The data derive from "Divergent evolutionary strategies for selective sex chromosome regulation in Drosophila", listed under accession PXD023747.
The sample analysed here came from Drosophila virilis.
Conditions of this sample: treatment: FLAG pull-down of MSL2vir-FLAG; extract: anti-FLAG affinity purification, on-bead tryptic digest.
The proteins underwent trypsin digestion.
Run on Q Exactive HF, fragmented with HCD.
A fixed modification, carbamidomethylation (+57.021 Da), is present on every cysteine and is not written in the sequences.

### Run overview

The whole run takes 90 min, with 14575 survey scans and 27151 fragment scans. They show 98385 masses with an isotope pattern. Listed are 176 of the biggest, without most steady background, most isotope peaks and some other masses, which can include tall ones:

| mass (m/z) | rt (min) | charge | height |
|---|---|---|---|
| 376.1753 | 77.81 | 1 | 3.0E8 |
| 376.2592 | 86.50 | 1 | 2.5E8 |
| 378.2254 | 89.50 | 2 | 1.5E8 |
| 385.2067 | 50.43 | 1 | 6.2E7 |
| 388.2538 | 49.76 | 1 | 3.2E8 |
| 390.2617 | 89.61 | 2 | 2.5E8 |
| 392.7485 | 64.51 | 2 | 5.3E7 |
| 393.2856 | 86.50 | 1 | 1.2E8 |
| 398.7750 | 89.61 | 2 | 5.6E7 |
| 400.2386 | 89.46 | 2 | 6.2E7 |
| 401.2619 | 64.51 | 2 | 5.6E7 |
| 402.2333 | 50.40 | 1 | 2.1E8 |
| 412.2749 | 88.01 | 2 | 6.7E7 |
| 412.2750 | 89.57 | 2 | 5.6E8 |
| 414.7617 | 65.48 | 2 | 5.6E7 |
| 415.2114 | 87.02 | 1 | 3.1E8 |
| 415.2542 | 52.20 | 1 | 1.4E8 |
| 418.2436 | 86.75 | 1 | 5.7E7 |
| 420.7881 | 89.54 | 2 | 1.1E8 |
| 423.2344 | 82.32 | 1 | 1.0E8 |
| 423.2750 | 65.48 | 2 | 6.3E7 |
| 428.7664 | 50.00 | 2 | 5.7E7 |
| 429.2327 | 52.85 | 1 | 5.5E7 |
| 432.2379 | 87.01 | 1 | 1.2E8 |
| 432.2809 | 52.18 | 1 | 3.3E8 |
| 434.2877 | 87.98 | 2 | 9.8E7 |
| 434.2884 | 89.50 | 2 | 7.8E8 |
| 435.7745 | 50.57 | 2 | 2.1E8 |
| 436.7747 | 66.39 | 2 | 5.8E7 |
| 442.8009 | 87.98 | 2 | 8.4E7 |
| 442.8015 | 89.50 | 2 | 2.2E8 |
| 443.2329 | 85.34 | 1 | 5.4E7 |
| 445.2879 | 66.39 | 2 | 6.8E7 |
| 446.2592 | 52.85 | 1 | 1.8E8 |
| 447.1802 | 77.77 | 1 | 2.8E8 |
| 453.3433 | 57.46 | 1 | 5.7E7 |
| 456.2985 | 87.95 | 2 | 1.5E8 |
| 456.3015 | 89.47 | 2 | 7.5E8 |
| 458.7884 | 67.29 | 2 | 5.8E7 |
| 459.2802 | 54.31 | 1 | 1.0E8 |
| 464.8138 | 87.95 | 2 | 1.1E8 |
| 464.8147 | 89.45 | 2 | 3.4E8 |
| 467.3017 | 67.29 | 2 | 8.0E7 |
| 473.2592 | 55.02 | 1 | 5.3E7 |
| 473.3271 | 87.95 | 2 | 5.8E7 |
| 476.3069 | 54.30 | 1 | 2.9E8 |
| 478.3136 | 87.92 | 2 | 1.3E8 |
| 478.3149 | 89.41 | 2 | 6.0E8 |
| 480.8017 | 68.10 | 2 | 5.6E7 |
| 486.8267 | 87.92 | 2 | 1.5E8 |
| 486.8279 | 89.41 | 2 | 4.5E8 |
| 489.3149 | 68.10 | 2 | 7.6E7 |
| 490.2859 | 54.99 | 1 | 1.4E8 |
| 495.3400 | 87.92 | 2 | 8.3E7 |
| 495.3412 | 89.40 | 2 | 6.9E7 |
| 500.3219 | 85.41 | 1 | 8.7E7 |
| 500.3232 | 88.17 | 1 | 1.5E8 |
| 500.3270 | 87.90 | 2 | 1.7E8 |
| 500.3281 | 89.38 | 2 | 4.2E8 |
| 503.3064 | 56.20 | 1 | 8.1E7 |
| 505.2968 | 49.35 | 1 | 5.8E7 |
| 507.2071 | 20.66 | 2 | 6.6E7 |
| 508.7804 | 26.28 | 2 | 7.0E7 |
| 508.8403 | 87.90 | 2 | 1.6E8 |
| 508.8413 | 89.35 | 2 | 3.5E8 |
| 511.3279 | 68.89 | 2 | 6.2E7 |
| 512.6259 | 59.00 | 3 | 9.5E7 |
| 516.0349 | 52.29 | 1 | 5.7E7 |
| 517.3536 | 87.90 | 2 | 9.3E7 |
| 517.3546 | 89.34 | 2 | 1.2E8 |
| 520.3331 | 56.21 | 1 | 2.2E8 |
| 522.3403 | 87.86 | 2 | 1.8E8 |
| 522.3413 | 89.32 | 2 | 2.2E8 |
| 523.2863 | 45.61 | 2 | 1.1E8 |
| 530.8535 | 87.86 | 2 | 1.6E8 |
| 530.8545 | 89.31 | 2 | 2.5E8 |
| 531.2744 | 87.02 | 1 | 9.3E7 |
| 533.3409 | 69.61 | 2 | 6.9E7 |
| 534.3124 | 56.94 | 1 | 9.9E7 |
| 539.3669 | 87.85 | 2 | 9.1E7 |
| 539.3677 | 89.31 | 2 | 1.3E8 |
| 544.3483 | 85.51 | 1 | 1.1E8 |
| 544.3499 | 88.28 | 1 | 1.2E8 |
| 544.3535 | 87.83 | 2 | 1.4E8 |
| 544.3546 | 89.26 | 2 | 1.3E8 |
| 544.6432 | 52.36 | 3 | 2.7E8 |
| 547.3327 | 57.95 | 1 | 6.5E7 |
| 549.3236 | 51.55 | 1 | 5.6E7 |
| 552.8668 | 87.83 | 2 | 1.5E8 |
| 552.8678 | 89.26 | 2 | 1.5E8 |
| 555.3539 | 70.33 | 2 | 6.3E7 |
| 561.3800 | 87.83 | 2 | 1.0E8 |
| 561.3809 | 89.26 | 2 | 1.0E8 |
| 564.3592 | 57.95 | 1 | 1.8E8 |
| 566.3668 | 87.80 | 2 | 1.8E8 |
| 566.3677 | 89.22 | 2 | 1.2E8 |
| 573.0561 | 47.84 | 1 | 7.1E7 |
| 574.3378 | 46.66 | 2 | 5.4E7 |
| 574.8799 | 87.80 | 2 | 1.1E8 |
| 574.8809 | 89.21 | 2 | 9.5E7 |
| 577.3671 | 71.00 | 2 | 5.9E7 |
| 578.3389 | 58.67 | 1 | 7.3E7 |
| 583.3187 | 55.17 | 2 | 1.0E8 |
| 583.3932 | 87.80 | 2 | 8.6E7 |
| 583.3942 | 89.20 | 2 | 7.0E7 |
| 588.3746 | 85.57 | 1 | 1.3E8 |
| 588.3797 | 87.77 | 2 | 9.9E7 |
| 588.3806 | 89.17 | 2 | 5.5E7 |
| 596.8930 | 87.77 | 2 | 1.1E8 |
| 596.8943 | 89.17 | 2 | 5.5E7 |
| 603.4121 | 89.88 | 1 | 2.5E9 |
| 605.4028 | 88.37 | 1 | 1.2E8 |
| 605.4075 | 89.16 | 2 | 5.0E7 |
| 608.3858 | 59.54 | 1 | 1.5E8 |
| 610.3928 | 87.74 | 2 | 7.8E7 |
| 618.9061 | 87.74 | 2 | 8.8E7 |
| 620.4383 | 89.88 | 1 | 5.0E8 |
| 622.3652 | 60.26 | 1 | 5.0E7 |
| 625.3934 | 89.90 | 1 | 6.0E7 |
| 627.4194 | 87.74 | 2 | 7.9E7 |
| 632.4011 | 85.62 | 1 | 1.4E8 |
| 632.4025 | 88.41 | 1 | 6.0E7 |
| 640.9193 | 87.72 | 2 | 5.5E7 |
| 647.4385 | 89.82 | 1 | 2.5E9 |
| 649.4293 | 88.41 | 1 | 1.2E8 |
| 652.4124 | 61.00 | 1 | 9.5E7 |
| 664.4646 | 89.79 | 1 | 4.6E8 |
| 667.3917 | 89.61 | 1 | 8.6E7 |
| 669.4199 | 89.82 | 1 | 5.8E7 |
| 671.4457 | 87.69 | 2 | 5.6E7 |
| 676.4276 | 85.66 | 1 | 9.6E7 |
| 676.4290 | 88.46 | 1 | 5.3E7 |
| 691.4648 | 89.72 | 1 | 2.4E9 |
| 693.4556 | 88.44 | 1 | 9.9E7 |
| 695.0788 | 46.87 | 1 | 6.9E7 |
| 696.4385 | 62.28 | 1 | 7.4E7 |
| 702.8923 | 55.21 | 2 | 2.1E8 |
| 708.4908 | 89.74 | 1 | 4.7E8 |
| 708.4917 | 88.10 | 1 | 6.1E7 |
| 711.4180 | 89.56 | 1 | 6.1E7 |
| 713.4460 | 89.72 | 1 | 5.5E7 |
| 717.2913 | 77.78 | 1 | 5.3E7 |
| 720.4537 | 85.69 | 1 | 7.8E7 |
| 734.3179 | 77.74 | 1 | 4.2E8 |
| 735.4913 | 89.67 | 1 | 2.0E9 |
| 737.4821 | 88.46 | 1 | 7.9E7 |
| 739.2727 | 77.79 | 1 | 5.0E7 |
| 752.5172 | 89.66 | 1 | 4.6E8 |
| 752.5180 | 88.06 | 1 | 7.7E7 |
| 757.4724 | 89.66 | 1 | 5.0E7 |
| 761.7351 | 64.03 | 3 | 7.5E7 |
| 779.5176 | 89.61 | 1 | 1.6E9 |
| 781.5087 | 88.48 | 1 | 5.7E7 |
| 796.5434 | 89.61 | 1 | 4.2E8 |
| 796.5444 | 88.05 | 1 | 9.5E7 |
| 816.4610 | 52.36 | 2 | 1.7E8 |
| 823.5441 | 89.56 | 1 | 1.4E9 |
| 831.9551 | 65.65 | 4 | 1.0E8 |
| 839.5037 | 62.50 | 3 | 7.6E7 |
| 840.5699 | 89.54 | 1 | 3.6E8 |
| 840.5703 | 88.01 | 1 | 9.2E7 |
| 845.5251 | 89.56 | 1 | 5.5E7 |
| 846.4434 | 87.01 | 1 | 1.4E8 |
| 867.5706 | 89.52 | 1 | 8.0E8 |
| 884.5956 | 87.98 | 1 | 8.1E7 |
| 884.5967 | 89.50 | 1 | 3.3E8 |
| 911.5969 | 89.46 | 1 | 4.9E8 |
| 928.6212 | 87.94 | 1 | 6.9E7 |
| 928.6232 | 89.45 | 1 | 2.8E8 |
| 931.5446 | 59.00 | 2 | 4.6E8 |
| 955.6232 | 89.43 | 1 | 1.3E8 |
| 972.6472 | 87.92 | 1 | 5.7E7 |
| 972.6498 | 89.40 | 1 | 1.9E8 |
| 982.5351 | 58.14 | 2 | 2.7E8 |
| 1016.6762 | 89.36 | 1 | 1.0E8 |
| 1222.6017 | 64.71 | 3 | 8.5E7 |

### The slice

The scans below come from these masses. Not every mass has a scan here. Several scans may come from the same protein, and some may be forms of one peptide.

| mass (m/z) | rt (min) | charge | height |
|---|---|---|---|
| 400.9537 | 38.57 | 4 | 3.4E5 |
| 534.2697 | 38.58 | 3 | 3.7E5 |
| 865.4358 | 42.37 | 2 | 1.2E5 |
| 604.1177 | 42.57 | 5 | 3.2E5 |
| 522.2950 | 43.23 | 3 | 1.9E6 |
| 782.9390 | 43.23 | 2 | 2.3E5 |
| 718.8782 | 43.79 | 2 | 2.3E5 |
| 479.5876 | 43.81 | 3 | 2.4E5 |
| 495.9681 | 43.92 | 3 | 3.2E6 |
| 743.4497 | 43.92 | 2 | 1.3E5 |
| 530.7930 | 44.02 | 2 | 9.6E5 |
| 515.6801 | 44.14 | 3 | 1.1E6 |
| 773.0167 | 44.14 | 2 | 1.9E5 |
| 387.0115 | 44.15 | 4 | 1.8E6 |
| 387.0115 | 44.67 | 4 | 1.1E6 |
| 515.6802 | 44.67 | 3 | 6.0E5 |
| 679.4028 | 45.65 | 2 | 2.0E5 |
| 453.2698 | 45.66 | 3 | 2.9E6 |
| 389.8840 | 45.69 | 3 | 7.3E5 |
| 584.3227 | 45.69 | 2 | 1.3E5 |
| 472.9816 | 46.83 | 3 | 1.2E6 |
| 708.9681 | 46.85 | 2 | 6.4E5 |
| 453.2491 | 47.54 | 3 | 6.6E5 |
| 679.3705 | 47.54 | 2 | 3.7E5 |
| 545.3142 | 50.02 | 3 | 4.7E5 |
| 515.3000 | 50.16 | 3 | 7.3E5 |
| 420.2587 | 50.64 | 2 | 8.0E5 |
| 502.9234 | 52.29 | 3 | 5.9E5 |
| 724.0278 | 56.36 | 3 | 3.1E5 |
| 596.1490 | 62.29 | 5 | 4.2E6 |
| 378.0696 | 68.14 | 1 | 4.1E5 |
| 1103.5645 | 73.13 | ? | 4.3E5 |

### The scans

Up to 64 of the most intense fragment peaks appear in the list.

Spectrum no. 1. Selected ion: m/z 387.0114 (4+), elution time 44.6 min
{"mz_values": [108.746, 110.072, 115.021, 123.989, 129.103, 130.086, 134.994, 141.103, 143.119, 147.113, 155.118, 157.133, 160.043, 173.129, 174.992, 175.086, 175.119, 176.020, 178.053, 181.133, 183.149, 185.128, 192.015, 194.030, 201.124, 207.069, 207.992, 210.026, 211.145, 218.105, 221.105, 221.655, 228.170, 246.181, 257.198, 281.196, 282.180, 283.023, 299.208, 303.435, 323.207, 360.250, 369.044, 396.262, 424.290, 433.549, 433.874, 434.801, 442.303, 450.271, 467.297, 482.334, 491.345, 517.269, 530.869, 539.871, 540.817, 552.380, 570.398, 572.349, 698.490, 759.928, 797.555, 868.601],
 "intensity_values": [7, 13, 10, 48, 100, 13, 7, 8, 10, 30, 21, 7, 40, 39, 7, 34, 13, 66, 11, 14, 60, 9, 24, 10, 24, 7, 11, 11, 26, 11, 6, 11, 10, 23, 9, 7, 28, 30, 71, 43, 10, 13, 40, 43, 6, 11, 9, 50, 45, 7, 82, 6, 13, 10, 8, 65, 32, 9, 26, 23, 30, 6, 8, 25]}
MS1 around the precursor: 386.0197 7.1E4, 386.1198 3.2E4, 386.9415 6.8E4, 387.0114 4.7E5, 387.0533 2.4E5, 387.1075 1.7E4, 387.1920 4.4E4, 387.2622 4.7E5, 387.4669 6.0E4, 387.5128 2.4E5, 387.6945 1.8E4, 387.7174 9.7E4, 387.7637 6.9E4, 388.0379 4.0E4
Ions assigned: {"147.113": "y1 +K", "246.181": "y2 +V", "173.129": "y3^2+ +V", "442.303": "y4 +P", "221.655": "y4^2+", "570.398": "y5 +K", "698.490": "y6 +K", "797.555": "y7 +V", "868.601": "y8 +A", "434.801": "y8^2+", "491.345": "y9^2+ +L", "539.871": "y10^2+ +P", "360.250": "y10^3+", "228.170": "b2 +KV", "299.208": "b3 +A", "396.262": "b4 +P", "467.297": "b5 +A", "129.103": "y1-H2O", "130.086": "y1-NH3", "424.290": "y4-H2O", "211.145": "b2-NH3", "281.196": "b3-H2O", "282.180": "b3-NH3", "141.103": "b3-H2O^2+", "450.271": "b5-NH3", "157.133": "int LA-CO", "185.128": "int LA", "257.198": "int KK"}
Hits: {"KVAPAPLAVKKPVVK": "99%"}
Source protein: 60S ribosomal protein L7a (Dvir\GJ16679, B4M825)

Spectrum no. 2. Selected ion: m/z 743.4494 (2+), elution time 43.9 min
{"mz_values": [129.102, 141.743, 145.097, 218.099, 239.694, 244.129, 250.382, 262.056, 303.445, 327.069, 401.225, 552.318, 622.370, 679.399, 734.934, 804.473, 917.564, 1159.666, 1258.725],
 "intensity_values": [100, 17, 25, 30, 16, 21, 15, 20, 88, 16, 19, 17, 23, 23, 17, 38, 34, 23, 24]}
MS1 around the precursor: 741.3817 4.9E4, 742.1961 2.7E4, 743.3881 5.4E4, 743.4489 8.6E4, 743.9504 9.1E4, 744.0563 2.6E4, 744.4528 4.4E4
Ions assigned: {"804.473": "y6", "917.564": "y7 +L", "1159.666": "y9 +NQ", "1258.725": "y10 +V", "679.399": "y11^2+ +V", "129.102": "y1-H2O", "552.318": "b5-NH3", "734.934": "p-NH3^2+"}
Hits: {"KVVNQLFEKRPK": "90%"}
Source protein: 60S ribosomal protein L7a (Dvir\GJ16679, B4M825)

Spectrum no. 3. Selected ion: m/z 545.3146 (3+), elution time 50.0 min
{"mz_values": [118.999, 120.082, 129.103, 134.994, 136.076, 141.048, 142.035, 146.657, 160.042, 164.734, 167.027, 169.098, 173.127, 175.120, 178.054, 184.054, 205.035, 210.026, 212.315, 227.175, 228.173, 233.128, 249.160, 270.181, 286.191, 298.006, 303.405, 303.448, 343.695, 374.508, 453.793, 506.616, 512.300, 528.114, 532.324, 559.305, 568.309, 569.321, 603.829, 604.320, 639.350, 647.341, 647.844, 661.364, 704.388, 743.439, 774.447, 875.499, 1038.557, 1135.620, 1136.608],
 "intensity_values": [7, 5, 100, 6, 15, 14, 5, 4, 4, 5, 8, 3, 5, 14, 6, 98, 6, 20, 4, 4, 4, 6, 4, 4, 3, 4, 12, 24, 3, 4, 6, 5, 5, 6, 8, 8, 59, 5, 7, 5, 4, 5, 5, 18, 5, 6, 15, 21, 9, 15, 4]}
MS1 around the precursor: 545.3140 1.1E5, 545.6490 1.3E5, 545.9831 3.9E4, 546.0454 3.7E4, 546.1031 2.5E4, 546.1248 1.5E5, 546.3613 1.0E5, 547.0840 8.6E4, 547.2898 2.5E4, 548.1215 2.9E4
Ions assigned: {"175.120": "y1 +R", "532.324": "y4 +QTK", "661.364": "y5 +E", "774.447": "y6 +L", "875.499": "y7 +T", "1038.557": "y8 +Y", "1135.620": "y9 +P", "568.309": "y9^2+", "603.829": "y10^2+ +A", "647.341": "y11^2+ +S", "228.173": "b2 +VK", "286.191": "y2-NH3", "559.305": "y9-H2O^2+", "136.076": "immonium Y", "647.844": "y11^2+ iso1"}
Hits: {"VKLSAPYTLEQTKR": "99%"}
Source protein: Uncharacterized protein, isoform A (Dvir\GJ20132, B4LKM7)

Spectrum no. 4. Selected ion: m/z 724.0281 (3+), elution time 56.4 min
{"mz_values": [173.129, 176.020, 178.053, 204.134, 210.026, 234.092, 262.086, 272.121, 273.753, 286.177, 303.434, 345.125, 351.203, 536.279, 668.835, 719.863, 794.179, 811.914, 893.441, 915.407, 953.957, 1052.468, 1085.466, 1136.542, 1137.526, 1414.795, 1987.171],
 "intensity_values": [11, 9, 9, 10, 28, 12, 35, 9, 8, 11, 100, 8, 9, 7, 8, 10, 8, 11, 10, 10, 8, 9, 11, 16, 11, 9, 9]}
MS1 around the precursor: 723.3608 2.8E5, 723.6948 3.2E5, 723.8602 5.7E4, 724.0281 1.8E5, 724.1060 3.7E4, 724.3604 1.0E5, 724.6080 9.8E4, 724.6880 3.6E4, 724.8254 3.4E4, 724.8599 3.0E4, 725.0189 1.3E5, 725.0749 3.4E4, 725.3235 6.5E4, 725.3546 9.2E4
Ions assigned: {"204.134": "y2 +GK", "351.203": "y3 +F", "536.279": "y5 +AN", "893.441": "y8 +NDK", "1136.542": "y10 +EN", "668.835": "y12^2+ +TV", "262.086": "b2 +TC", "345.125": "b3-H2O", "234.092": "a2", "286.177": "int TAL"}
Hits: {"TCTALALTTVENNDKANFGK as its M+2 isotope": "90%"}
Source protein: 60S ribosomal protein L7a (Dvir\GJ16679, B4M825)

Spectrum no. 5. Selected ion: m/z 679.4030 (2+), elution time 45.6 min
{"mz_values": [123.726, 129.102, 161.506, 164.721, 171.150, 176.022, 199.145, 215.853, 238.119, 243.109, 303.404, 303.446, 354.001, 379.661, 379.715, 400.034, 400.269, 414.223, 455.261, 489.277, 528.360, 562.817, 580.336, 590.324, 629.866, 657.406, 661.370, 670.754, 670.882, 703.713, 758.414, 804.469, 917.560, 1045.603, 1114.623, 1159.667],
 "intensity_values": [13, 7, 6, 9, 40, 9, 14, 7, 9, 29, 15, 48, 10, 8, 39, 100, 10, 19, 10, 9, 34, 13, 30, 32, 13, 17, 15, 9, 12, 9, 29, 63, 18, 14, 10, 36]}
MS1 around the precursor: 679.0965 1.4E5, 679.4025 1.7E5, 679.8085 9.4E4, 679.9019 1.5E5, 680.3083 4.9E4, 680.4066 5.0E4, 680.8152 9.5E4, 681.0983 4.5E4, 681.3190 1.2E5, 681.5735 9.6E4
Relative to scan 2, this peptide measures about 128.09 Da lighter. Recurring here: scan 2's y6, y7 and y9.
Ions assigned: {"400.269": "y3 +RPK", "528.360": "y4 +K", "657.406": "y5 +E", "804.469": "y6 +F", "917.560": "y7 +L", "1045.603": "y8 +Q", "1159.667": "y9 +N", "580.336": "y9^2+", "629.866": "y10^2+ +V", "199.145": "b2 +VV", "1114.623": "b9", "129.102": "y1-H2O", "171.150": "a2", "670.882": "p-NH3^2+", "243.109": "int NQ", "455.261": "int VNQL"}
Hits: {"VVNQLFEKRPK": "99%"}
Source protein: 60S ribosomal protein L7a (Dvir\GJ16679, B4M825)

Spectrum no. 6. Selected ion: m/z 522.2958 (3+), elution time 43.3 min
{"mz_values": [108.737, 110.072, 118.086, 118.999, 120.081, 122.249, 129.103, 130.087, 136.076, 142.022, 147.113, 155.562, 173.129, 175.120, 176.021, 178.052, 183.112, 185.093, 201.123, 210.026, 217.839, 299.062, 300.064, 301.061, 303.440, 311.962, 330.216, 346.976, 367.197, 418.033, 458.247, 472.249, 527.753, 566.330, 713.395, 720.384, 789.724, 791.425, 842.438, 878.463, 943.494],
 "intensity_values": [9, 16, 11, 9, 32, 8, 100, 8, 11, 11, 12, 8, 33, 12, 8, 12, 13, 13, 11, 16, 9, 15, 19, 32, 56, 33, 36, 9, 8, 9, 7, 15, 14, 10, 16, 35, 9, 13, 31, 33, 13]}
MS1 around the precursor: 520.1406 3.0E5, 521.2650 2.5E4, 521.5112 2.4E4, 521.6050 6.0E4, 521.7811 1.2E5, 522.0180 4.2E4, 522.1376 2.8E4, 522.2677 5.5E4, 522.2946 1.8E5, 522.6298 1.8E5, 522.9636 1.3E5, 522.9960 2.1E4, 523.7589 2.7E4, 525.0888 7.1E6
Ions assigned: {"147.113": "y1 +K", "720.384": "y7", "791.425": "y8 +A", "878.463": "y9 +S", "129.103": "b2^2+ +KK", "130.087": "y1-NH3", "120.081": "immonium F"}
Hits: {"KKPSFVSAGTNTVTK": "90%"}
Source protein: 60S ribosomal protein L7a (Dvir\GJ16679, B4M825)

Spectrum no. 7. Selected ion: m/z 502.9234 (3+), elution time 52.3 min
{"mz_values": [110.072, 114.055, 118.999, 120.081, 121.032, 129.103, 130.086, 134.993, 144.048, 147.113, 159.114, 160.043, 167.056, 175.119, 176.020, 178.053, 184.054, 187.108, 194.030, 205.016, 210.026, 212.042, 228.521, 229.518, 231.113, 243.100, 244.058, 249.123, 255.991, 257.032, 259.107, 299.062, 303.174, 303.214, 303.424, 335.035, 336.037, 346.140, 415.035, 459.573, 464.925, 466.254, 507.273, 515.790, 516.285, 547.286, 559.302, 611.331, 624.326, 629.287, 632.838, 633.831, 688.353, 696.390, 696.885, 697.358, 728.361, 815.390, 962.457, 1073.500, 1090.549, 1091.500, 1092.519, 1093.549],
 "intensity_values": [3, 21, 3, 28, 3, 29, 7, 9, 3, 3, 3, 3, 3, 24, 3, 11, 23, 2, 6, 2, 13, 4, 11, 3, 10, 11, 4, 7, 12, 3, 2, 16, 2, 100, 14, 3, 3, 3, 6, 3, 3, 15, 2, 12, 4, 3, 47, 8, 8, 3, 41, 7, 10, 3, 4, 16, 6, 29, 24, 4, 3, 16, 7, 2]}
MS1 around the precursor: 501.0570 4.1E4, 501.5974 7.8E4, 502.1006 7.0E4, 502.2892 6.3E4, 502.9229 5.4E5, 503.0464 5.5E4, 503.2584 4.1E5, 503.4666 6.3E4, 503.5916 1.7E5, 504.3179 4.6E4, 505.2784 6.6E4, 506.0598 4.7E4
Ions assigned: {"175.119": "y1 +R", "303.214": "y2 +K", "547.286": "y4 +ED", "466.254": "y7^2+ +ERV", "515.790": "y8^2+ +V", "559.302": "y9^2+ +S", "632.838": "y10^2+ +F", "697.358": "y11^2+ +E", "114.055": "b1 +[+42.0106]-A", "243.100": "b2 +E", "507.273": "y8-NH3^2+", "624.326": "y10-NH3^2+", "688.353": "y11-H2O^2+", "159.114": "int SV-CO", "187.108": "int SV", "120.081": "immonium F"}
Hits: {"[+42.0106]-AEFSVERVEDKR": "99%"}
Source protein: Heterochromatin protein 1B (Dvir\HP1B, B4M391)

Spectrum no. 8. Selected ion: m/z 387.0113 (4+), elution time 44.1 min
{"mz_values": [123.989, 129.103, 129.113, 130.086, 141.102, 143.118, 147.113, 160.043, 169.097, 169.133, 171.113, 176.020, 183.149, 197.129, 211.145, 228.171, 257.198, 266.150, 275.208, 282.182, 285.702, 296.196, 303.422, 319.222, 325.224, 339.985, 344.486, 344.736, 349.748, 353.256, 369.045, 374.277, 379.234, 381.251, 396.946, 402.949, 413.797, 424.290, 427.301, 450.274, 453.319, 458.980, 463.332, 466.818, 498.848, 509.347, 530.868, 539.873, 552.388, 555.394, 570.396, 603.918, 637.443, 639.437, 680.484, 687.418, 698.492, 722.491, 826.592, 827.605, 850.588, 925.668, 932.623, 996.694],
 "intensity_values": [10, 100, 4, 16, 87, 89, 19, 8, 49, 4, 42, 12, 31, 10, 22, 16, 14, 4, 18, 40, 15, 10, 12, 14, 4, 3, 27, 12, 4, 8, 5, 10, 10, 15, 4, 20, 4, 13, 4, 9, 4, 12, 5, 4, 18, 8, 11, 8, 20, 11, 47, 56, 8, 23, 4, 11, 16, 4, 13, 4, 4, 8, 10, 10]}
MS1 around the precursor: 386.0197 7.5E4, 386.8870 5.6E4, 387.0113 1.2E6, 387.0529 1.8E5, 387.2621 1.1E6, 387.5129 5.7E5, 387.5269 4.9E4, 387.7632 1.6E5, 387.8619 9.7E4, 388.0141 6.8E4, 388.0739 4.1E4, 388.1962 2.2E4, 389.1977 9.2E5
Ions assigned: {"147.113": "y1 +K", "275.208": "y2 +K", "374.277": "y3 +V", "570.396": "y5 +PV", "285.702": "y5^2+", "698.492": "y6 +K", "349.748": "y6^2+", "826.592": "y7 +K", "413.797": "y7^2+", "925.668": "y8 +V", "463.332": "y8^2+", "996.694": "y9 +A", "498.848": "y9^2+", "555.394": "y10^2+ +L", "603.918": "y11^2+ +P", "402.949": "y11^3+", "639.437": "y12^2+ +A", "458.980": "y13^3+ +P", "344.486": "y13^4+", "171.113": "b2 +VA", "129.103": "y1-H2O", "130.086": "y1-NH3", "257.198": "y2-H2O", "143.118": "a2", "141.102": "int AP-CO", "169.097": "int AP", "169.133": "int PV-CO", "183.149": "int PL-CO", "197.129": "int PV", "211.145": "int PL", "228.171": "int VK", "266.150": "int PAP", "282.182": "int APL", "296.196": "int PVV", "325.224": "int KPV", "379.234": "int PAPL", "381.251": "int PLAV", "424.290": "int KPVV", "427.301": "int AVKK", "450.274": "int PAPLA", "453.319": "int VKKP", "509.347": "int PLAVK", "637.443": "int PLAVKK", "344.736": "y13^4+ iso1"}
Hits: {"VAPAPLAVKKPVVKK": "99%"}
Source protein: 60S ribosomal protein L7a (Dvir\GJ16679, B4M825)

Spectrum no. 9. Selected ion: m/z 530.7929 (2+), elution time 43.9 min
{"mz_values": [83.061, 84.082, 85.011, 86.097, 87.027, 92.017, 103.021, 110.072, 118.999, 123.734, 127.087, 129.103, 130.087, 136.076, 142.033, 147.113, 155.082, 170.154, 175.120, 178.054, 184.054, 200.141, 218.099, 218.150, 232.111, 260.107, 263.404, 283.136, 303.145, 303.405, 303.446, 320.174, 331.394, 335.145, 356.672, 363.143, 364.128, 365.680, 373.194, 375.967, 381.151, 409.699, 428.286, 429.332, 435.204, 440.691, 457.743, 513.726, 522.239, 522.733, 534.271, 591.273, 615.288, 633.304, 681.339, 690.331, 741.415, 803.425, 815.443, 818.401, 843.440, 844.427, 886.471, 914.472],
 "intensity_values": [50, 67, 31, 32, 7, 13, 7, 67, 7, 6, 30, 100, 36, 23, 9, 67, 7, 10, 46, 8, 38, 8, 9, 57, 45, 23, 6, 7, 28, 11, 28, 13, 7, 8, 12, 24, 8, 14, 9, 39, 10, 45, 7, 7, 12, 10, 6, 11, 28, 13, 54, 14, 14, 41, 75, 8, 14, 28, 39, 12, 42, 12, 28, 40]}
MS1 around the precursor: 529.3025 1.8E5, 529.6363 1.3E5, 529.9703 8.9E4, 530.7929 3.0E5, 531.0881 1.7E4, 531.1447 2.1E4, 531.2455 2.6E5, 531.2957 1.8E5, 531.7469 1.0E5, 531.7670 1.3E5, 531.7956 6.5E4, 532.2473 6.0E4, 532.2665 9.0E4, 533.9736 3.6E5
Ions assigned: {"147.113": "y1 +K", "218.150": "y2 +A", "428.286": "y4 +PL", "741.415": "y7 +PES", "320.174": "b2 +YR", "633.304": "b5 +PES", "365.680": "b6^2+ +P", "843.440": "b7 +L", "914.472": "b8 +A", "457.743": "b8^2+", "129.103": "y1-H2O", "130.087": "y1-NH3", "200.141": "y2-H2O", "303.145": "b2-NH3", "615.288": "b5-H2O", "356.672": "b6-H2O^2+", "815.443": "a7", "84.082": "immonium K-NH3", "86.097": "immonium L/I", "136.076": "immonium Y"}
Hits: {"YRPESPLAK": "95%"}
Source protein: 60S ribosomal protein L7a (Dvir\GJ16679, B4M825)

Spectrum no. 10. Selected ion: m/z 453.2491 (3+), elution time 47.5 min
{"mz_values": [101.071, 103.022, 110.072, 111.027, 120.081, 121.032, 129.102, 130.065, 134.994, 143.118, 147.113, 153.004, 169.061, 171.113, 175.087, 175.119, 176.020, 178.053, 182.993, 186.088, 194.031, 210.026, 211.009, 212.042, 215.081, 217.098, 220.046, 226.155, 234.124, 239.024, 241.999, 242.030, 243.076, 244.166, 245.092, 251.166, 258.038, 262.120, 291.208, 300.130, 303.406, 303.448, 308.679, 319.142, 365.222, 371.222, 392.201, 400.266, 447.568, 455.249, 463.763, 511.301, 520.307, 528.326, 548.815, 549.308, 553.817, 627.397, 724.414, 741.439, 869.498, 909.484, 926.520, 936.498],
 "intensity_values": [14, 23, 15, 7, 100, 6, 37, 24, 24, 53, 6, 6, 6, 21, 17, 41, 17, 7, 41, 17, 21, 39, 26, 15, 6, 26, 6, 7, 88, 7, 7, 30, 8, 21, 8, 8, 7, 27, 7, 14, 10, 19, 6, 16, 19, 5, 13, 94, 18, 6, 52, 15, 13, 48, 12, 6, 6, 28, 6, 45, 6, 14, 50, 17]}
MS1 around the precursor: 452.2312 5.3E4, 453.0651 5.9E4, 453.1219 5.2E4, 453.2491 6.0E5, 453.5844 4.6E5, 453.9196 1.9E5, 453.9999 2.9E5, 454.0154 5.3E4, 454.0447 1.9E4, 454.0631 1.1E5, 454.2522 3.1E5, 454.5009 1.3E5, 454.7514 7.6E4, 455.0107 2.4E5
Ions assigned: {"175.119": "y1 +R", "400.266": "y3 +PK", "528.326": "y4 +Q", "627.397": "y5 +V", "741.439": "y6 +N", "371.222": "y6^2+", "869.498": "y7 +Q", "926.520": "y8 +G", "463.763": "y8^2+", "520.307": "y9^2+ +I", "548.815": "y10^2+ +G", "262.120": "b2 +NF", "319.142": "b3 +G", "511.301": "y4-NH3", "724.414": "y6-NH3", "909.484": "y8-NH3", "455.249": "y8-NH3^2+", "245.092": "b2-NH3", "234.124": "a2", "143.118": "int GI-CO", "171.113": "int GI", "186.088": "int GQ", "226.155": "int PK", "300.130": "int GQN", "101.071": "immonium Q", "120.081": "immonium F"}
Hits: {"NFGIGQNVQPKR": "99%"}
Source protein: 60S ribosomal protein L7a (Dvir\GJ16679, B4M825)

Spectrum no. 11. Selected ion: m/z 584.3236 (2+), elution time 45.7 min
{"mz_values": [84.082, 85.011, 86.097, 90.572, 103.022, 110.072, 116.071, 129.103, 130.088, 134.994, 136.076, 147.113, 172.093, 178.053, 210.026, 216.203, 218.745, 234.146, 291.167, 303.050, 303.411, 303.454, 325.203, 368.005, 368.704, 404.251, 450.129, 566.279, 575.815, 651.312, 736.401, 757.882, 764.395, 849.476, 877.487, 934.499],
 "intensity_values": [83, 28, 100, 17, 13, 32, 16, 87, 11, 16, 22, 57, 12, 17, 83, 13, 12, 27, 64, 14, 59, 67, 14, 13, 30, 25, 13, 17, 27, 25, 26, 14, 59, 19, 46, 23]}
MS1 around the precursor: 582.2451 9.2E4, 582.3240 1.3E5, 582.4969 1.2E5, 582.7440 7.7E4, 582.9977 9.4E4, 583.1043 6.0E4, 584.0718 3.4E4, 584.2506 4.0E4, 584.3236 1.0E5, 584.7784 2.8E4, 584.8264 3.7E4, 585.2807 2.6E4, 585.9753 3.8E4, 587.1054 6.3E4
Ions assigned: {"147.113": "y1 +K", "234.146": "y2 +S", "291.167": "y3 +G", "404.251": "y4 +L", "651.312": "b6", "764.395": "b7 +I", "877.487": "b8 +L", "934.499": "b9 +G", "129.103": "y1-H2O", "130.088": "y1-NH3", "736.401": "a7", "575.815": "p-NH3^2+", "84.082": "immonium K-NH3", "86.097": "immonium L/I", "110.072": "immonium H"}
Hits: {"RHWGGGILGSK": "99%"}
Source protein: 60S ribosomal protein L7a (Dvir\GJ16679, B4M825)

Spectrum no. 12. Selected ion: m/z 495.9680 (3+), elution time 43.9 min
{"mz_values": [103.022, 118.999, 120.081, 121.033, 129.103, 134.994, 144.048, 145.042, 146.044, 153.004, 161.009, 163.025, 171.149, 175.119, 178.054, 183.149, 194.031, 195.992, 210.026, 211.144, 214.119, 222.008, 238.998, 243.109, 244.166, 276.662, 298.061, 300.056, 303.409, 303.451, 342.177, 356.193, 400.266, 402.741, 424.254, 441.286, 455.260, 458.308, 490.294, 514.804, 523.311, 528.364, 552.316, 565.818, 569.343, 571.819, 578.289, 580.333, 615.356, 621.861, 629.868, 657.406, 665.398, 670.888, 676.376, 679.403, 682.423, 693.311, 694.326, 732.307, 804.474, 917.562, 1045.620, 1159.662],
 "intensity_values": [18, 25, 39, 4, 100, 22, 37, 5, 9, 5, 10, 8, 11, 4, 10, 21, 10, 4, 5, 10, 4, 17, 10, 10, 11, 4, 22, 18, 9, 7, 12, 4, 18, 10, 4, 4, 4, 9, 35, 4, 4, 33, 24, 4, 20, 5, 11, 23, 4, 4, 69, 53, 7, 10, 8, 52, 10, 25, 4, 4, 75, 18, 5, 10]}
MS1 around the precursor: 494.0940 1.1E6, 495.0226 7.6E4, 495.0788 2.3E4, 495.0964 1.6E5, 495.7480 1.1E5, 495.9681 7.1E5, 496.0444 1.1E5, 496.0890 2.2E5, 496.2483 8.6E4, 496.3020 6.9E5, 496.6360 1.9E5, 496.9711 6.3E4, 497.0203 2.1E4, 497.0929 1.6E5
Same neutral mass as scan 2, in a different charge state and at about the same time. Shared peaks include that scan's y6, y7, y9 and y11^2+.
Ions assigned: {"244.166": "y2 +PK", "400.266": "y3 +R", "528.364": "y4 +K", "657.406": "y5 +E", "804.474": "y6 +F", "402.741": "y6^2+", "917.562": "y7 +L", "1045.620": "y8 +Q", "523.311": "y8^2+", "1159.662": "y9 +N", "580.333": "y9^2+", "629.868": "y10^2+ +V", "679.403": "y11^2+ +V", "441.286": "b4", "569.343": "b5 +Q", "682.423": "b6 +L", "129.103": "y1-H2O", "514.804": "y8-NH3^2+", "571.819": "y9-NH3^2+", "670.888": "y11-NH3^2+", "211.144": "b2-NH3", "424.254": "b4-NH3", "552.316": "b5-NH3", "276.662": "b5-NH3^2+", "665.398": "b6-NH3", "490.294": "p-NH3^3+", "214.119": "int VN", "243.109": "int NQ", "342.177": "int VNQ", "356.193": "int NQL", "455.260": "int VNQL", "120.081": "immonium F"}
Hits: {"KVVNQLFEKRPK": "99%"}
Source protein: 60S ribosomal protein L7a (Dvir\GJ16679, B4M825)

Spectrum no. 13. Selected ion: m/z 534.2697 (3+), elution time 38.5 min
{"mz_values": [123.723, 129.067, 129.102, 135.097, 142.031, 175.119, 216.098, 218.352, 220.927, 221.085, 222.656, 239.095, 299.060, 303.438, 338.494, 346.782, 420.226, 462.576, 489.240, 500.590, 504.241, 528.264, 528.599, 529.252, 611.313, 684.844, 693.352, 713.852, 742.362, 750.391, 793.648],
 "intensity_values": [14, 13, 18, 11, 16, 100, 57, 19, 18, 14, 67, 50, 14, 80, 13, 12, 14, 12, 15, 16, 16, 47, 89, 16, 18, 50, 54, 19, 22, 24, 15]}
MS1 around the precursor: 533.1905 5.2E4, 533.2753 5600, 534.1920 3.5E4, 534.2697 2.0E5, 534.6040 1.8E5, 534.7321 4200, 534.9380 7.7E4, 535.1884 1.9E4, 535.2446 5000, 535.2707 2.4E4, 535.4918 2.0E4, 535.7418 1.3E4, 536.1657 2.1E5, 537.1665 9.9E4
Ions assigned: {"175.119": "y1 +R", "222.656": "y3^2+ +IR", "420.226": "y6^2+ +HEE", "693.352": "y10^2+", "462.576": "y10^3+", "750.391": "y11^2+ +N", "500.590": "y11^3+", "216.098": "b2 +TN", "713.852": "b11^2+", "611.313": "y9-NH3^2+", "684.844": "y10-NH3^2+", "528.264": "p-H2O^3+", "528.599": "p-NH3^3+"}
Hits: {"TNFNERHEEIRR": "90%"}
Source protein: 60S ribosomal protein L7a (Dvir\GJ16679, B4M825)

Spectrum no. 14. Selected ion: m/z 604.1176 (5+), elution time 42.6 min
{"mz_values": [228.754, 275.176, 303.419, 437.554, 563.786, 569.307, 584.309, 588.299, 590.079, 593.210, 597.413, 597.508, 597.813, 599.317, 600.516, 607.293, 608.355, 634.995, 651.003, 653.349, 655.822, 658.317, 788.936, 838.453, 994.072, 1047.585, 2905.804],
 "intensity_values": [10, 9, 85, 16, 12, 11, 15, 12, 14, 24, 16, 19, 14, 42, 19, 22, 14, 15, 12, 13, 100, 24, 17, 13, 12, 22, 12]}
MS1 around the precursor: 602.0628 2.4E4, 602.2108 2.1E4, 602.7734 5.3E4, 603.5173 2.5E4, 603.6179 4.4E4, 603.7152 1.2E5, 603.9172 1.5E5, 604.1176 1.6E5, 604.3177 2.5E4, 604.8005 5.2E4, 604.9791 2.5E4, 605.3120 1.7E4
Ions assigned: {"608.355": "y5", "838.453": "y7 +ET", "563.786": "y10^2+ +SNS", "607.293": "y11^2+ +S", "655.822": "y12^2+ +P", "437.554": "y12^3+", "788.936": "b15^2+"}
Hits: {"SVSQKPVEKPKPAAEQPSSNSETTGFKR as its M+2 isotope": "60%"}
Source protein: Uncharacterized protein, isoform A (Dvir\GJ12813, B4LB61), if the peptide is right

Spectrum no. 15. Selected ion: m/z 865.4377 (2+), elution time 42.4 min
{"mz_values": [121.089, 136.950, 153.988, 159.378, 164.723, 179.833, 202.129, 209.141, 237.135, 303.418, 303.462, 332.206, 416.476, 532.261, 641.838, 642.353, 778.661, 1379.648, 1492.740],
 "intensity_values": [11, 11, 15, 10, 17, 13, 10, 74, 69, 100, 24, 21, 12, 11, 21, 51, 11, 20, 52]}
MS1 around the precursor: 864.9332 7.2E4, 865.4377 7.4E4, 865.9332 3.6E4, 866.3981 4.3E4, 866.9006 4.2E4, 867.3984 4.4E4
Ions assigned: {"1379.648": "y13", "1492.740": "y14 +L", "237.135": "b2 +HV", "332.206": "b3-H2O", "209.141": "a2"}
Hits: {"HVLSTTTSVNASNNQR as its M+1 isotope": "60%"}
Source protein: Uncharacterized protein, isoform A (Dvir\GJ15239, B4MCY7), if the peptide is right

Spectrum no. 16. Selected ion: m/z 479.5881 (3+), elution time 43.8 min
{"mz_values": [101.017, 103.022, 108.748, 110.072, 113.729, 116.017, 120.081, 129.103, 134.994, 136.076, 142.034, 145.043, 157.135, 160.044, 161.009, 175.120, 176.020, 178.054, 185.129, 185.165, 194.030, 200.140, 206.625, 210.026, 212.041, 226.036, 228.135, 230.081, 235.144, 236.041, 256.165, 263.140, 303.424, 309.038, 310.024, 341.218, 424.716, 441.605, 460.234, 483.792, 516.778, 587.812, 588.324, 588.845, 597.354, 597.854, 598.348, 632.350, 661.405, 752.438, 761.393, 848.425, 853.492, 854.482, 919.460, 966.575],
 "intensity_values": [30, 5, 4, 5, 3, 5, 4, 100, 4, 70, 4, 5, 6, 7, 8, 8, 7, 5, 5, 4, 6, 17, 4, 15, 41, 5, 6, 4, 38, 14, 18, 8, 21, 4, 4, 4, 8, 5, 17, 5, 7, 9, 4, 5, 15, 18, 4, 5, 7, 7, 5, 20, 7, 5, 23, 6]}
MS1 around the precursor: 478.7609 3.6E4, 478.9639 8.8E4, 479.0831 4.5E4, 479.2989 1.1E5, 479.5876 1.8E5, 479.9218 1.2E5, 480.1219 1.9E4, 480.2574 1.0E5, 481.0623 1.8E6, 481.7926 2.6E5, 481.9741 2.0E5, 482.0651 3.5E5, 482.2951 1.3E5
Ions assigned: {"175.120": "y1 +R", "632.350": "y5", "761.393": "y6 +E", "848.425": "y7 +S", "424.716": "y7^2+", "460.234": "y8^2+ +A", "516.778": "y9^2+ +L", "587.812": "y11^2+ +AA", "263.140": "b2 +YV", "919.460": "b9", "235.144": "a2", "256.165": "int AAL", "136.076": "immonium Y"}
Hits: {"YVAALASENTNKR": "99%"}
Source protein: Uncharacterized protein, isoform A (Dvir\GJ15239, B4MCY7)

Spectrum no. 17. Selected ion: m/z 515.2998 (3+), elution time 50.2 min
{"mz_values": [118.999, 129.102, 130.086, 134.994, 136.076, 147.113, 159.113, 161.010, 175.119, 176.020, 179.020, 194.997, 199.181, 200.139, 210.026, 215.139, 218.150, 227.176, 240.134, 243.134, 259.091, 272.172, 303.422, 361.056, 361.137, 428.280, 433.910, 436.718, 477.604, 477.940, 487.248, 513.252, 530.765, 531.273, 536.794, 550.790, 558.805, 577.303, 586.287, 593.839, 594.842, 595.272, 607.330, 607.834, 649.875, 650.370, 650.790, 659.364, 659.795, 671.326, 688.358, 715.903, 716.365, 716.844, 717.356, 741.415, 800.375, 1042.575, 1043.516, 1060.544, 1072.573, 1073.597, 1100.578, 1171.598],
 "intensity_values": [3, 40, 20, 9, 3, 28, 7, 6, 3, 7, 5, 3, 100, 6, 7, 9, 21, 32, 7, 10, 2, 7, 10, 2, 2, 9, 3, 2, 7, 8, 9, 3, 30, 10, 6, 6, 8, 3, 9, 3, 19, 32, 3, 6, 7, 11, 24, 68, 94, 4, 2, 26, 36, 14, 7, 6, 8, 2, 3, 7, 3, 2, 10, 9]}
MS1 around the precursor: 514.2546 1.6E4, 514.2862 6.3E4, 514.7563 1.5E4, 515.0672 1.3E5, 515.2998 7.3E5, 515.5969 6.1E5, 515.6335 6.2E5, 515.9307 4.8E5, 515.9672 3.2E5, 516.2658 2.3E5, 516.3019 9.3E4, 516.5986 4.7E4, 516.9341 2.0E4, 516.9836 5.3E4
Compared with scan 9, this peptide measures about 483.31 Da heavier. Shared peaks include scan 9's y1, y2 and y7. Moved by the same mass, divided by the ion's charge: scan 9's b6^2+ to 607.330 (b10^2+ here).
Ions assigned: {"147.113": "y1 +K", "218.150": "y2 +A", "741.415": "y7", "594.842": "y10^2+ +KYR", "659.364": "y11^2+ +E", "715.903": "y12^2+ +L", "477.604": "y12^3+", "227.176": "b2 +LL", "558.805": "b9^2+", "607.330": "b10^2+ +P", "129.102": "y1-H2O", "130.086": "y1-NH3", "200.139": "y2-H2O", "1042.575": "y9-H2O", "199.181": "a2", "136.076": "immonium Y", "477.940": "y12^3+ iso1"}
Hits: {"LLEKYRPESPLAK": "99%"}
Source protein: 60S ribosomal protein L7a (Dvir\GJ16679, B4M825)

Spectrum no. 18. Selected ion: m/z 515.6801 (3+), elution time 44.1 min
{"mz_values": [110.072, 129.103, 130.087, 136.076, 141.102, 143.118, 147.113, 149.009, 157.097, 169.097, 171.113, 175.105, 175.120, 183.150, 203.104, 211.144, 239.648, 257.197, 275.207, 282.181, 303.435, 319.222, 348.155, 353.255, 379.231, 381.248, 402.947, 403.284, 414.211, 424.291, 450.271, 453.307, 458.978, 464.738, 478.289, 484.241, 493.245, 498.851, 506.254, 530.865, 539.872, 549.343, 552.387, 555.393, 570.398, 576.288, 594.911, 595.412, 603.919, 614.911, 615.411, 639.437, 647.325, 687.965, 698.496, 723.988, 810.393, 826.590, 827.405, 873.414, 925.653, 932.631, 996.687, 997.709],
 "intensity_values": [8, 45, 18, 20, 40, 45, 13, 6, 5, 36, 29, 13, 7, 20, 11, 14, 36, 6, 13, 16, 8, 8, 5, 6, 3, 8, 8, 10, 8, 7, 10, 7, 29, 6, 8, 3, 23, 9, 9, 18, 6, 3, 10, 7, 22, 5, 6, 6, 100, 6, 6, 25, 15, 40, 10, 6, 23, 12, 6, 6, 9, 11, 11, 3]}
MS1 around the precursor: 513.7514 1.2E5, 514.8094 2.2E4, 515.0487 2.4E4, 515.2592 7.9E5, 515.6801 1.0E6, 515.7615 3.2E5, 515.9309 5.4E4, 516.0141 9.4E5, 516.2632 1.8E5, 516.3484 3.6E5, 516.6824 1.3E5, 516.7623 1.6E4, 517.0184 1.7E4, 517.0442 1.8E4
Same neutral mass as scan 8, in a different charge state and at about the same time. Recurring here: that scan's y7, y8, y9, y9^2+, y10^2+, y11^2+, y12^2+ and y13^3+.
Ions assigned: {"147.113": "y1 +K", "275.207": "y2 +K", "570.398": "y5 +PVV", "698.496": "y6 +K", "826.590": "y7 +K", "925.653": "y8 +V", "996.687": "y9 +A", "498.851": "y9^2+", "555.393": "y10^2+ +L", "603.919": "y11^2+ +P", "639.437": "y12^2+ +A", "687.965": "y13^2+ +P", "458.978": "y13^3+", "171.113": "b2 +VA", "549.343": "b6", "129.103": "y1-H2O", "130.087": "y1-NH3", "257.197": "y2-H2O", "595.412": "y11-NH3^2+", "143.118": "a2", "282.181": "int APL", "381.248": "int PLAV", "424.291": "int KPVV", "450.271": "int PAPLA"}
Hits: {"VAPAPLAVKKPVVKK": "99%"}
Source protein: 60S ribosomal protein L7a (Dvir\GJ16679, B4M825)

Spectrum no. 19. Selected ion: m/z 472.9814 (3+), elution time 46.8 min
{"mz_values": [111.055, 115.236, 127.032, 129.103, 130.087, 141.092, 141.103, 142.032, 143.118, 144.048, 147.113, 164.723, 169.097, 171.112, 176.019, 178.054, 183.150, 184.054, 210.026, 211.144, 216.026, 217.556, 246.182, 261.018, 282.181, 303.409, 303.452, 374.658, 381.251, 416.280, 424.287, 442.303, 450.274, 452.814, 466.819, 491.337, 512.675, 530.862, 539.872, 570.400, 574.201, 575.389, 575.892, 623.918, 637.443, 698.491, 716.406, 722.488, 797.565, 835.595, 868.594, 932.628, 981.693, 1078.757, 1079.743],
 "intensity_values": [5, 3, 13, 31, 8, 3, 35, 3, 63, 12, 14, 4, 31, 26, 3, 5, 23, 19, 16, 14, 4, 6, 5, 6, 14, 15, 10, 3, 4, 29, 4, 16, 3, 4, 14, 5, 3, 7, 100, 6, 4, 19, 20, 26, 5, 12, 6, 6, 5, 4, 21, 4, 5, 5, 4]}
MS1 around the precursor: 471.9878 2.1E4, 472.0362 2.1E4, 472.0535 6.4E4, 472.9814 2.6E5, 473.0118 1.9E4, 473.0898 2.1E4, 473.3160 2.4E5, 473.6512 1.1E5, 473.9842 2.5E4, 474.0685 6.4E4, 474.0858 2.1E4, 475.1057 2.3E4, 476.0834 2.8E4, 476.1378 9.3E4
Relative to scan 8, the neutral mass is about 128.09 Da lighter. Shared peaks include that scan's b2 and y1. Moved by the same mass: scan 8's y3 to 246.182 (y2 here), y5 to 442.303 (y4 here), y6 to 570.400 (y5 here), y7 to 698.491 (y6 here), y8 to 797.565 (y7 here).
Ions assigned: {"147.113": "y1 +K", "246.182": "y2 +V", "442.303": "y4 +PV", "570.400": "y5 +K", "698.491": "y6 +K", "797.565": "y7 +V", "868.594": "y8 +A", "981.693": "y9 +L", "491.337": "y9^2+", "539.872": "y10^2+ +P", "575.389": "y11^2+ +A", "623.918": "y12^2+ +P", "416.280": "y12^3+", "171.112": "b2 +VA", "129.103": "y1-H2O", "130.087": "y1-NH3", "143.118": "a2", "141.103": "int AP-CO", "169.097": "int AP", "183.150": "int PL-CO", "211.144": "int PL", "282.181": "int APL", "381.251": "int PLAV", "450.274": "int PAPLA", "637.443": "int PLAVKK", "575.892": "y11^2+ iso1"}
Hits: {"VAPAPLAVKKPVVK": "99%"}
Source protein: 60S ribosomal protein L7a (Dvir\GJ16679, B4M825)

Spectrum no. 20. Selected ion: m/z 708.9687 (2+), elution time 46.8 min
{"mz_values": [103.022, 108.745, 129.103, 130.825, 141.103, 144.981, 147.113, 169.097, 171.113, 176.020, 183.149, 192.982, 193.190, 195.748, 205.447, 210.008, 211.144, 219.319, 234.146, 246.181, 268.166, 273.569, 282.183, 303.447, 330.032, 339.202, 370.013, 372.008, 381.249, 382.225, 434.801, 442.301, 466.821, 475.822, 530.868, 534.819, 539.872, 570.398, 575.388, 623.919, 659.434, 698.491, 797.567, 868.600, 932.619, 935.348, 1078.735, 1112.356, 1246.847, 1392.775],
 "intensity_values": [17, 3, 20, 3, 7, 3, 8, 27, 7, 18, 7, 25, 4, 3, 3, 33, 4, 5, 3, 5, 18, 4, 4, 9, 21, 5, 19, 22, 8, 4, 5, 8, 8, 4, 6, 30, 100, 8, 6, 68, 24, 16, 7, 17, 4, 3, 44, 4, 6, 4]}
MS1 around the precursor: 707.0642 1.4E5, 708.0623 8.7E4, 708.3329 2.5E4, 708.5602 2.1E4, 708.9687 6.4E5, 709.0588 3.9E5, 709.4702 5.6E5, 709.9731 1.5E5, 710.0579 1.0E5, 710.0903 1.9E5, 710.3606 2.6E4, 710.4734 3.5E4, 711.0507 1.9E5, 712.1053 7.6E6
Same neutral mass as scan 19, at another charge and at about the same time. The peaks in common include scan 19's y4, y5, y6, y7, y8, y10^2+, y11^2+ and y12^2+.
Ions assigned: {"147.113": "y1 +K", "246.181": "y2 +V", "442.301": "y4 +PV", "570.398": "y5 +K", "698.491": "y6 +K", "797.567": "y7 +V", "868.600": "y8 +A", "434.801": "y8^2+", "1078.735": "y10 +PL", "539.872": "y10^2+", "575.388": "y11^2+ +A", "1246.847": "y12 +P", "623.919": "y12^2+", "659.434": "y13^2+ +A", "171.113": "b2 +VA", "268.166": "b3 +P", "339.202": "b4 +A", "129.103": "y1-H2O", "141.103": "int AP-CO", "169.097": "int AP", "183.149": "int PL-CO", "211.144": "int PL", "282.183": "int APL", "381.249": "int PLAV"}
Hits: {"VAPAPLAVKKPVVK": "99%"}
Source protein: 60S ribosomal protein L7a (Dvir\GJ16679, B4M825)

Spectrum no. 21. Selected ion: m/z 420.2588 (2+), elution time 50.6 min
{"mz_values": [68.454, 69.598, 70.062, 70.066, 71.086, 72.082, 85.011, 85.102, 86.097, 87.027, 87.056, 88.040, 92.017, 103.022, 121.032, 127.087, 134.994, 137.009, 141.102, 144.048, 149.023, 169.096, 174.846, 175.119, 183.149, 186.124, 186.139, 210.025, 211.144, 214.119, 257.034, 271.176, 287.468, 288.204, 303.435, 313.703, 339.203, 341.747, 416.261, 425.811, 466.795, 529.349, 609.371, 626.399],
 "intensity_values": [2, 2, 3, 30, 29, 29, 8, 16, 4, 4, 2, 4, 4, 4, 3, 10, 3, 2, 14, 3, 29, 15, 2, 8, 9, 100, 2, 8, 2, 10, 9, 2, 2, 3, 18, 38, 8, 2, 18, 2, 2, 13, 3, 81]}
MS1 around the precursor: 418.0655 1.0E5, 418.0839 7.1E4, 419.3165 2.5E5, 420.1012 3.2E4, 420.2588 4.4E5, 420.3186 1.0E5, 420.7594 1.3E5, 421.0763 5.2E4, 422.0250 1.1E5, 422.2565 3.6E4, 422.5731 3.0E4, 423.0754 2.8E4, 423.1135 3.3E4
Ions assigned: {"175.119": "y1 +R", "288.204": "y2 +L", "416.261": "y3 +Q", "529.349": "y4 +L", "626.399": "y5 +P", "313.703": "y5^2+", "214.119": "b2 +NV", "271.176": "y2-NH3", "609.371": "y5-NH3", "87.056": "a1", "186.124": "a2", "183.149": "int PL-CO", "211.144": "int PL", "339.203": "int PLQ", "70.066": "immonium P", "72.082": "immonium V", "86.097": "immonium L/I"}
Hits: {"NVPLQLR": "99%"}
Source protein: RRP15-like protein (Dvir\GJ22554, B4M0U7)

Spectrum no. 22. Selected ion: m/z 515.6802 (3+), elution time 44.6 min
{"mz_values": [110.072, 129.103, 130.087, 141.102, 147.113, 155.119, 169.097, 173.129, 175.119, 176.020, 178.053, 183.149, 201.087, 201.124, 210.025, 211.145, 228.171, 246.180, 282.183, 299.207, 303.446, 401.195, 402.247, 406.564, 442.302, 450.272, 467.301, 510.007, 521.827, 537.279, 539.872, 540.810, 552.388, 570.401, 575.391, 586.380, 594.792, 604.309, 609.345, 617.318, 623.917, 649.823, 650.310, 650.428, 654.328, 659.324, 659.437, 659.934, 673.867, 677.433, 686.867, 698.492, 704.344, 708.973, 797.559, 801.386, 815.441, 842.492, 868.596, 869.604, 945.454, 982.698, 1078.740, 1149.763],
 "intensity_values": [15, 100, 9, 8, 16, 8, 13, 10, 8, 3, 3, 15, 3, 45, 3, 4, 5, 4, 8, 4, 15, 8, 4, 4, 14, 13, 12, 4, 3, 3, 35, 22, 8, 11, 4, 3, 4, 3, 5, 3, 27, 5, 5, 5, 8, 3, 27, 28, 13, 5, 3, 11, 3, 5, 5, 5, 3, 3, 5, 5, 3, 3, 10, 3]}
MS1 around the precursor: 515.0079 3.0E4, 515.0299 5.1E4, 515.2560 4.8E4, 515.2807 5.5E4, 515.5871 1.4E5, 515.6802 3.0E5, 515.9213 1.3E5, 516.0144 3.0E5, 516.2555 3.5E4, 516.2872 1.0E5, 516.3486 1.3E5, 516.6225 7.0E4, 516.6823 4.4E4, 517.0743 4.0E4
Same neutral mass as scan 1, at another charge and at about the same time. Recurring here: scan 1's y2, y3^2+, y4, y5, y6, y7, y8 and y10^2+.
Ions assigned: {"147.113": "y1 +K", "246.180": "y2 +V", "173.129": "y3^2+ +V", "442.302": "y4 +P", "570.401": "y5 +K", "698.492": "y6 +K", "797.559": "y7 +V", "868.596": "y8 +A", "1078.740": "y10 +PL", "539.872": "y10^2+", "1149.763": "y11 +A", "575.391": "y11^2+", "623.917": "y12^2+ +P", "659.437": "y13^2+ +A", "708.973": "y14^2+ +V", "228.171": "b2 +KV", "299.207": "b3 +A", "467.301": "b5 +PA", "677.433": "b7 +PL", "650.428": "b13^2+", "129.103": "y1-H2O", "130.087": "y1-NH3", "211.145": "b2-NH3", "282.183": "b3-NH3", "141.102": "b3-H2O^2+", "450.272": "b5-NH3", "510.007": "p-NH3^3+", "169.097": "int AP", "659.934": "y13^2+ iso1", "869.604": "y8 iso1"}
Hits: {"KVAPAPLAVKKPVVK": "99%"}
Source protein: 60S ribosomal protein L7a (Dvir\GJ16679, B4M825)

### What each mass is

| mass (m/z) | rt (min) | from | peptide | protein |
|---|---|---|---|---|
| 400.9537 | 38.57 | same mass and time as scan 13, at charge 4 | TNFNERHEEIRR | 60S ribosomal protein L7a (B4M825) |
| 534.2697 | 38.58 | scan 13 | TNFNERHEEIRR | 60S ribosomal protein L7a (B4M825) |
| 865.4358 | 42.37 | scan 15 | HVLSTTTSVNASNNQR as its M+1 isotope (uncertain) | Uncharacterized protein, isoform A (B4MCY7), if the peptide is right |
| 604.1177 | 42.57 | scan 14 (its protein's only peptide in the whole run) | SVSQKPVEKPKPAAEQPSSNSETTGFKR as its M+2 isotope (uncertain) | Uncharacterized protein, isoform A (B4LB61), if the peptide is right (rests on one peptide) |
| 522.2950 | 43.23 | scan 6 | KKPSFVSAGTNTVTK | 60S ribosomal protein L7a (B4M825) |
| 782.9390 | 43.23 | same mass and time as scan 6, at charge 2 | KKPSFVSAGTNTVTK | 60S ribosomal protein L7a (B4M825) |
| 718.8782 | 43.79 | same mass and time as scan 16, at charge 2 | YVAALASENTNKR | Uncharacterized protein, isoform A (B4MCY7) |
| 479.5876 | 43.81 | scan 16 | YVAALASENTNKR | Uncharacterized protein, isoform A (B4MCY7) |
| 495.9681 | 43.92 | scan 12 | KVVNQLFEKRPK | 60S ribosomal protein L7a (B4M825) |
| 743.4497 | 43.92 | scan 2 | KVVNQLFEKRPK | 60S ribosomal protein L7a (B4M825) |
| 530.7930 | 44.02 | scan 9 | YRPESPLAK | 60S ribosomal protein L7a (B4M825) |
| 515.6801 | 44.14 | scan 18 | VAPAPLAVKKPVVKK | 60S ribosomal protein L7a (B4M825) |
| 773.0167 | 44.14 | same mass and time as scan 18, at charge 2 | VAPAPLAVKKPVVKK | 60S ribosomal protein L7a (B4M825) |
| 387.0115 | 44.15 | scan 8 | VAPAPLAVKKPVVKK | 60S ribosomal protein L7a (B4M825) |
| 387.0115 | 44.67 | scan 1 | KVAPAPLAVKKPVVK | 60S ribosomal protein L7a (B4M825) |
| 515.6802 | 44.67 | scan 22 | KVAPAPLAVKKPVVK | 60S ribosomal protein L7a (B4M825) |
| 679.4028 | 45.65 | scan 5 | VVNQLFEKRPK | 60S ribosomal protein L7a (B4M825) |
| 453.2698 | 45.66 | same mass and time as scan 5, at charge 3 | VVNQLFEKRPK | 60S ribosomal protein L7a (B4M825) |
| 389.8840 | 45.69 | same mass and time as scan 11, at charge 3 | RHWGGGILGSK | 60S ribosomal protein L7a (B4M825) |
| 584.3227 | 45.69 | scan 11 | RHWGGGILGSK | 60S ribosomal protein L7a (B4M825) |
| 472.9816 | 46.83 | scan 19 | VAPAPLAVKKPVVK | 60S ribosomal protein L7a (B4M825) |
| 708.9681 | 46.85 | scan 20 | VAPAPLAVKKPVVK | 60S ribosomal protein L7a (B4M825) |
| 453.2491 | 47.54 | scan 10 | NFGIGQNVQPKR | 60S ribosomal protein L7a (B4M825) |
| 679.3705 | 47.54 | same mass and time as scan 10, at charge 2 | NFGIGQNVQPKR | 60S ribosomal protein L7a (B4M825) |
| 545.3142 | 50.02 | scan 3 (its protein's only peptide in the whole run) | VKLSAPYTLEQTKR | Uncharacterized protein, isoform A (B4LKM7) (rests on one peptide) |
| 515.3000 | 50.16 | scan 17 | LLEKYRPESPLAK | 60S ribosomal protein L7a (B4M825) |
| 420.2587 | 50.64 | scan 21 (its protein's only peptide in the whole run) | NVPLQLR | RRP15-like protein (B4M0U7) (rests on one peptide) |
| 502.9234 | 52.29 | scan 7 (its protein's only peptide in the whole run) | [+42.0106]-AEFSVERVEDKR | Dvir\HP1B (rests on one peptide) |
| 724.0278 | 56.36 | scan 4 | TCTALALTTVENNDKANFGK as its M+2 isotope | 60S ribosomal protein L7a (B4M825) |
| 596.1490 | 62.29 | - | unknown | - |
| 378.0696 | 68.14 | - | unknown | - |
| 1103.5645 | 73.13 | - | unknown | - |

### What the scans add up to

- Scans 1, 2, 4, 5, 6, 8, 9, 10, 11, 12, 13, 17, 18, 19, 20 and 22: 12 peptides of 60S ribosomal protein L7a (Dvir\GJ16679, B4M825). These scans cover residues 16-54, 103-115, 136-150, 203-222 and 229-250 of its 271 residues.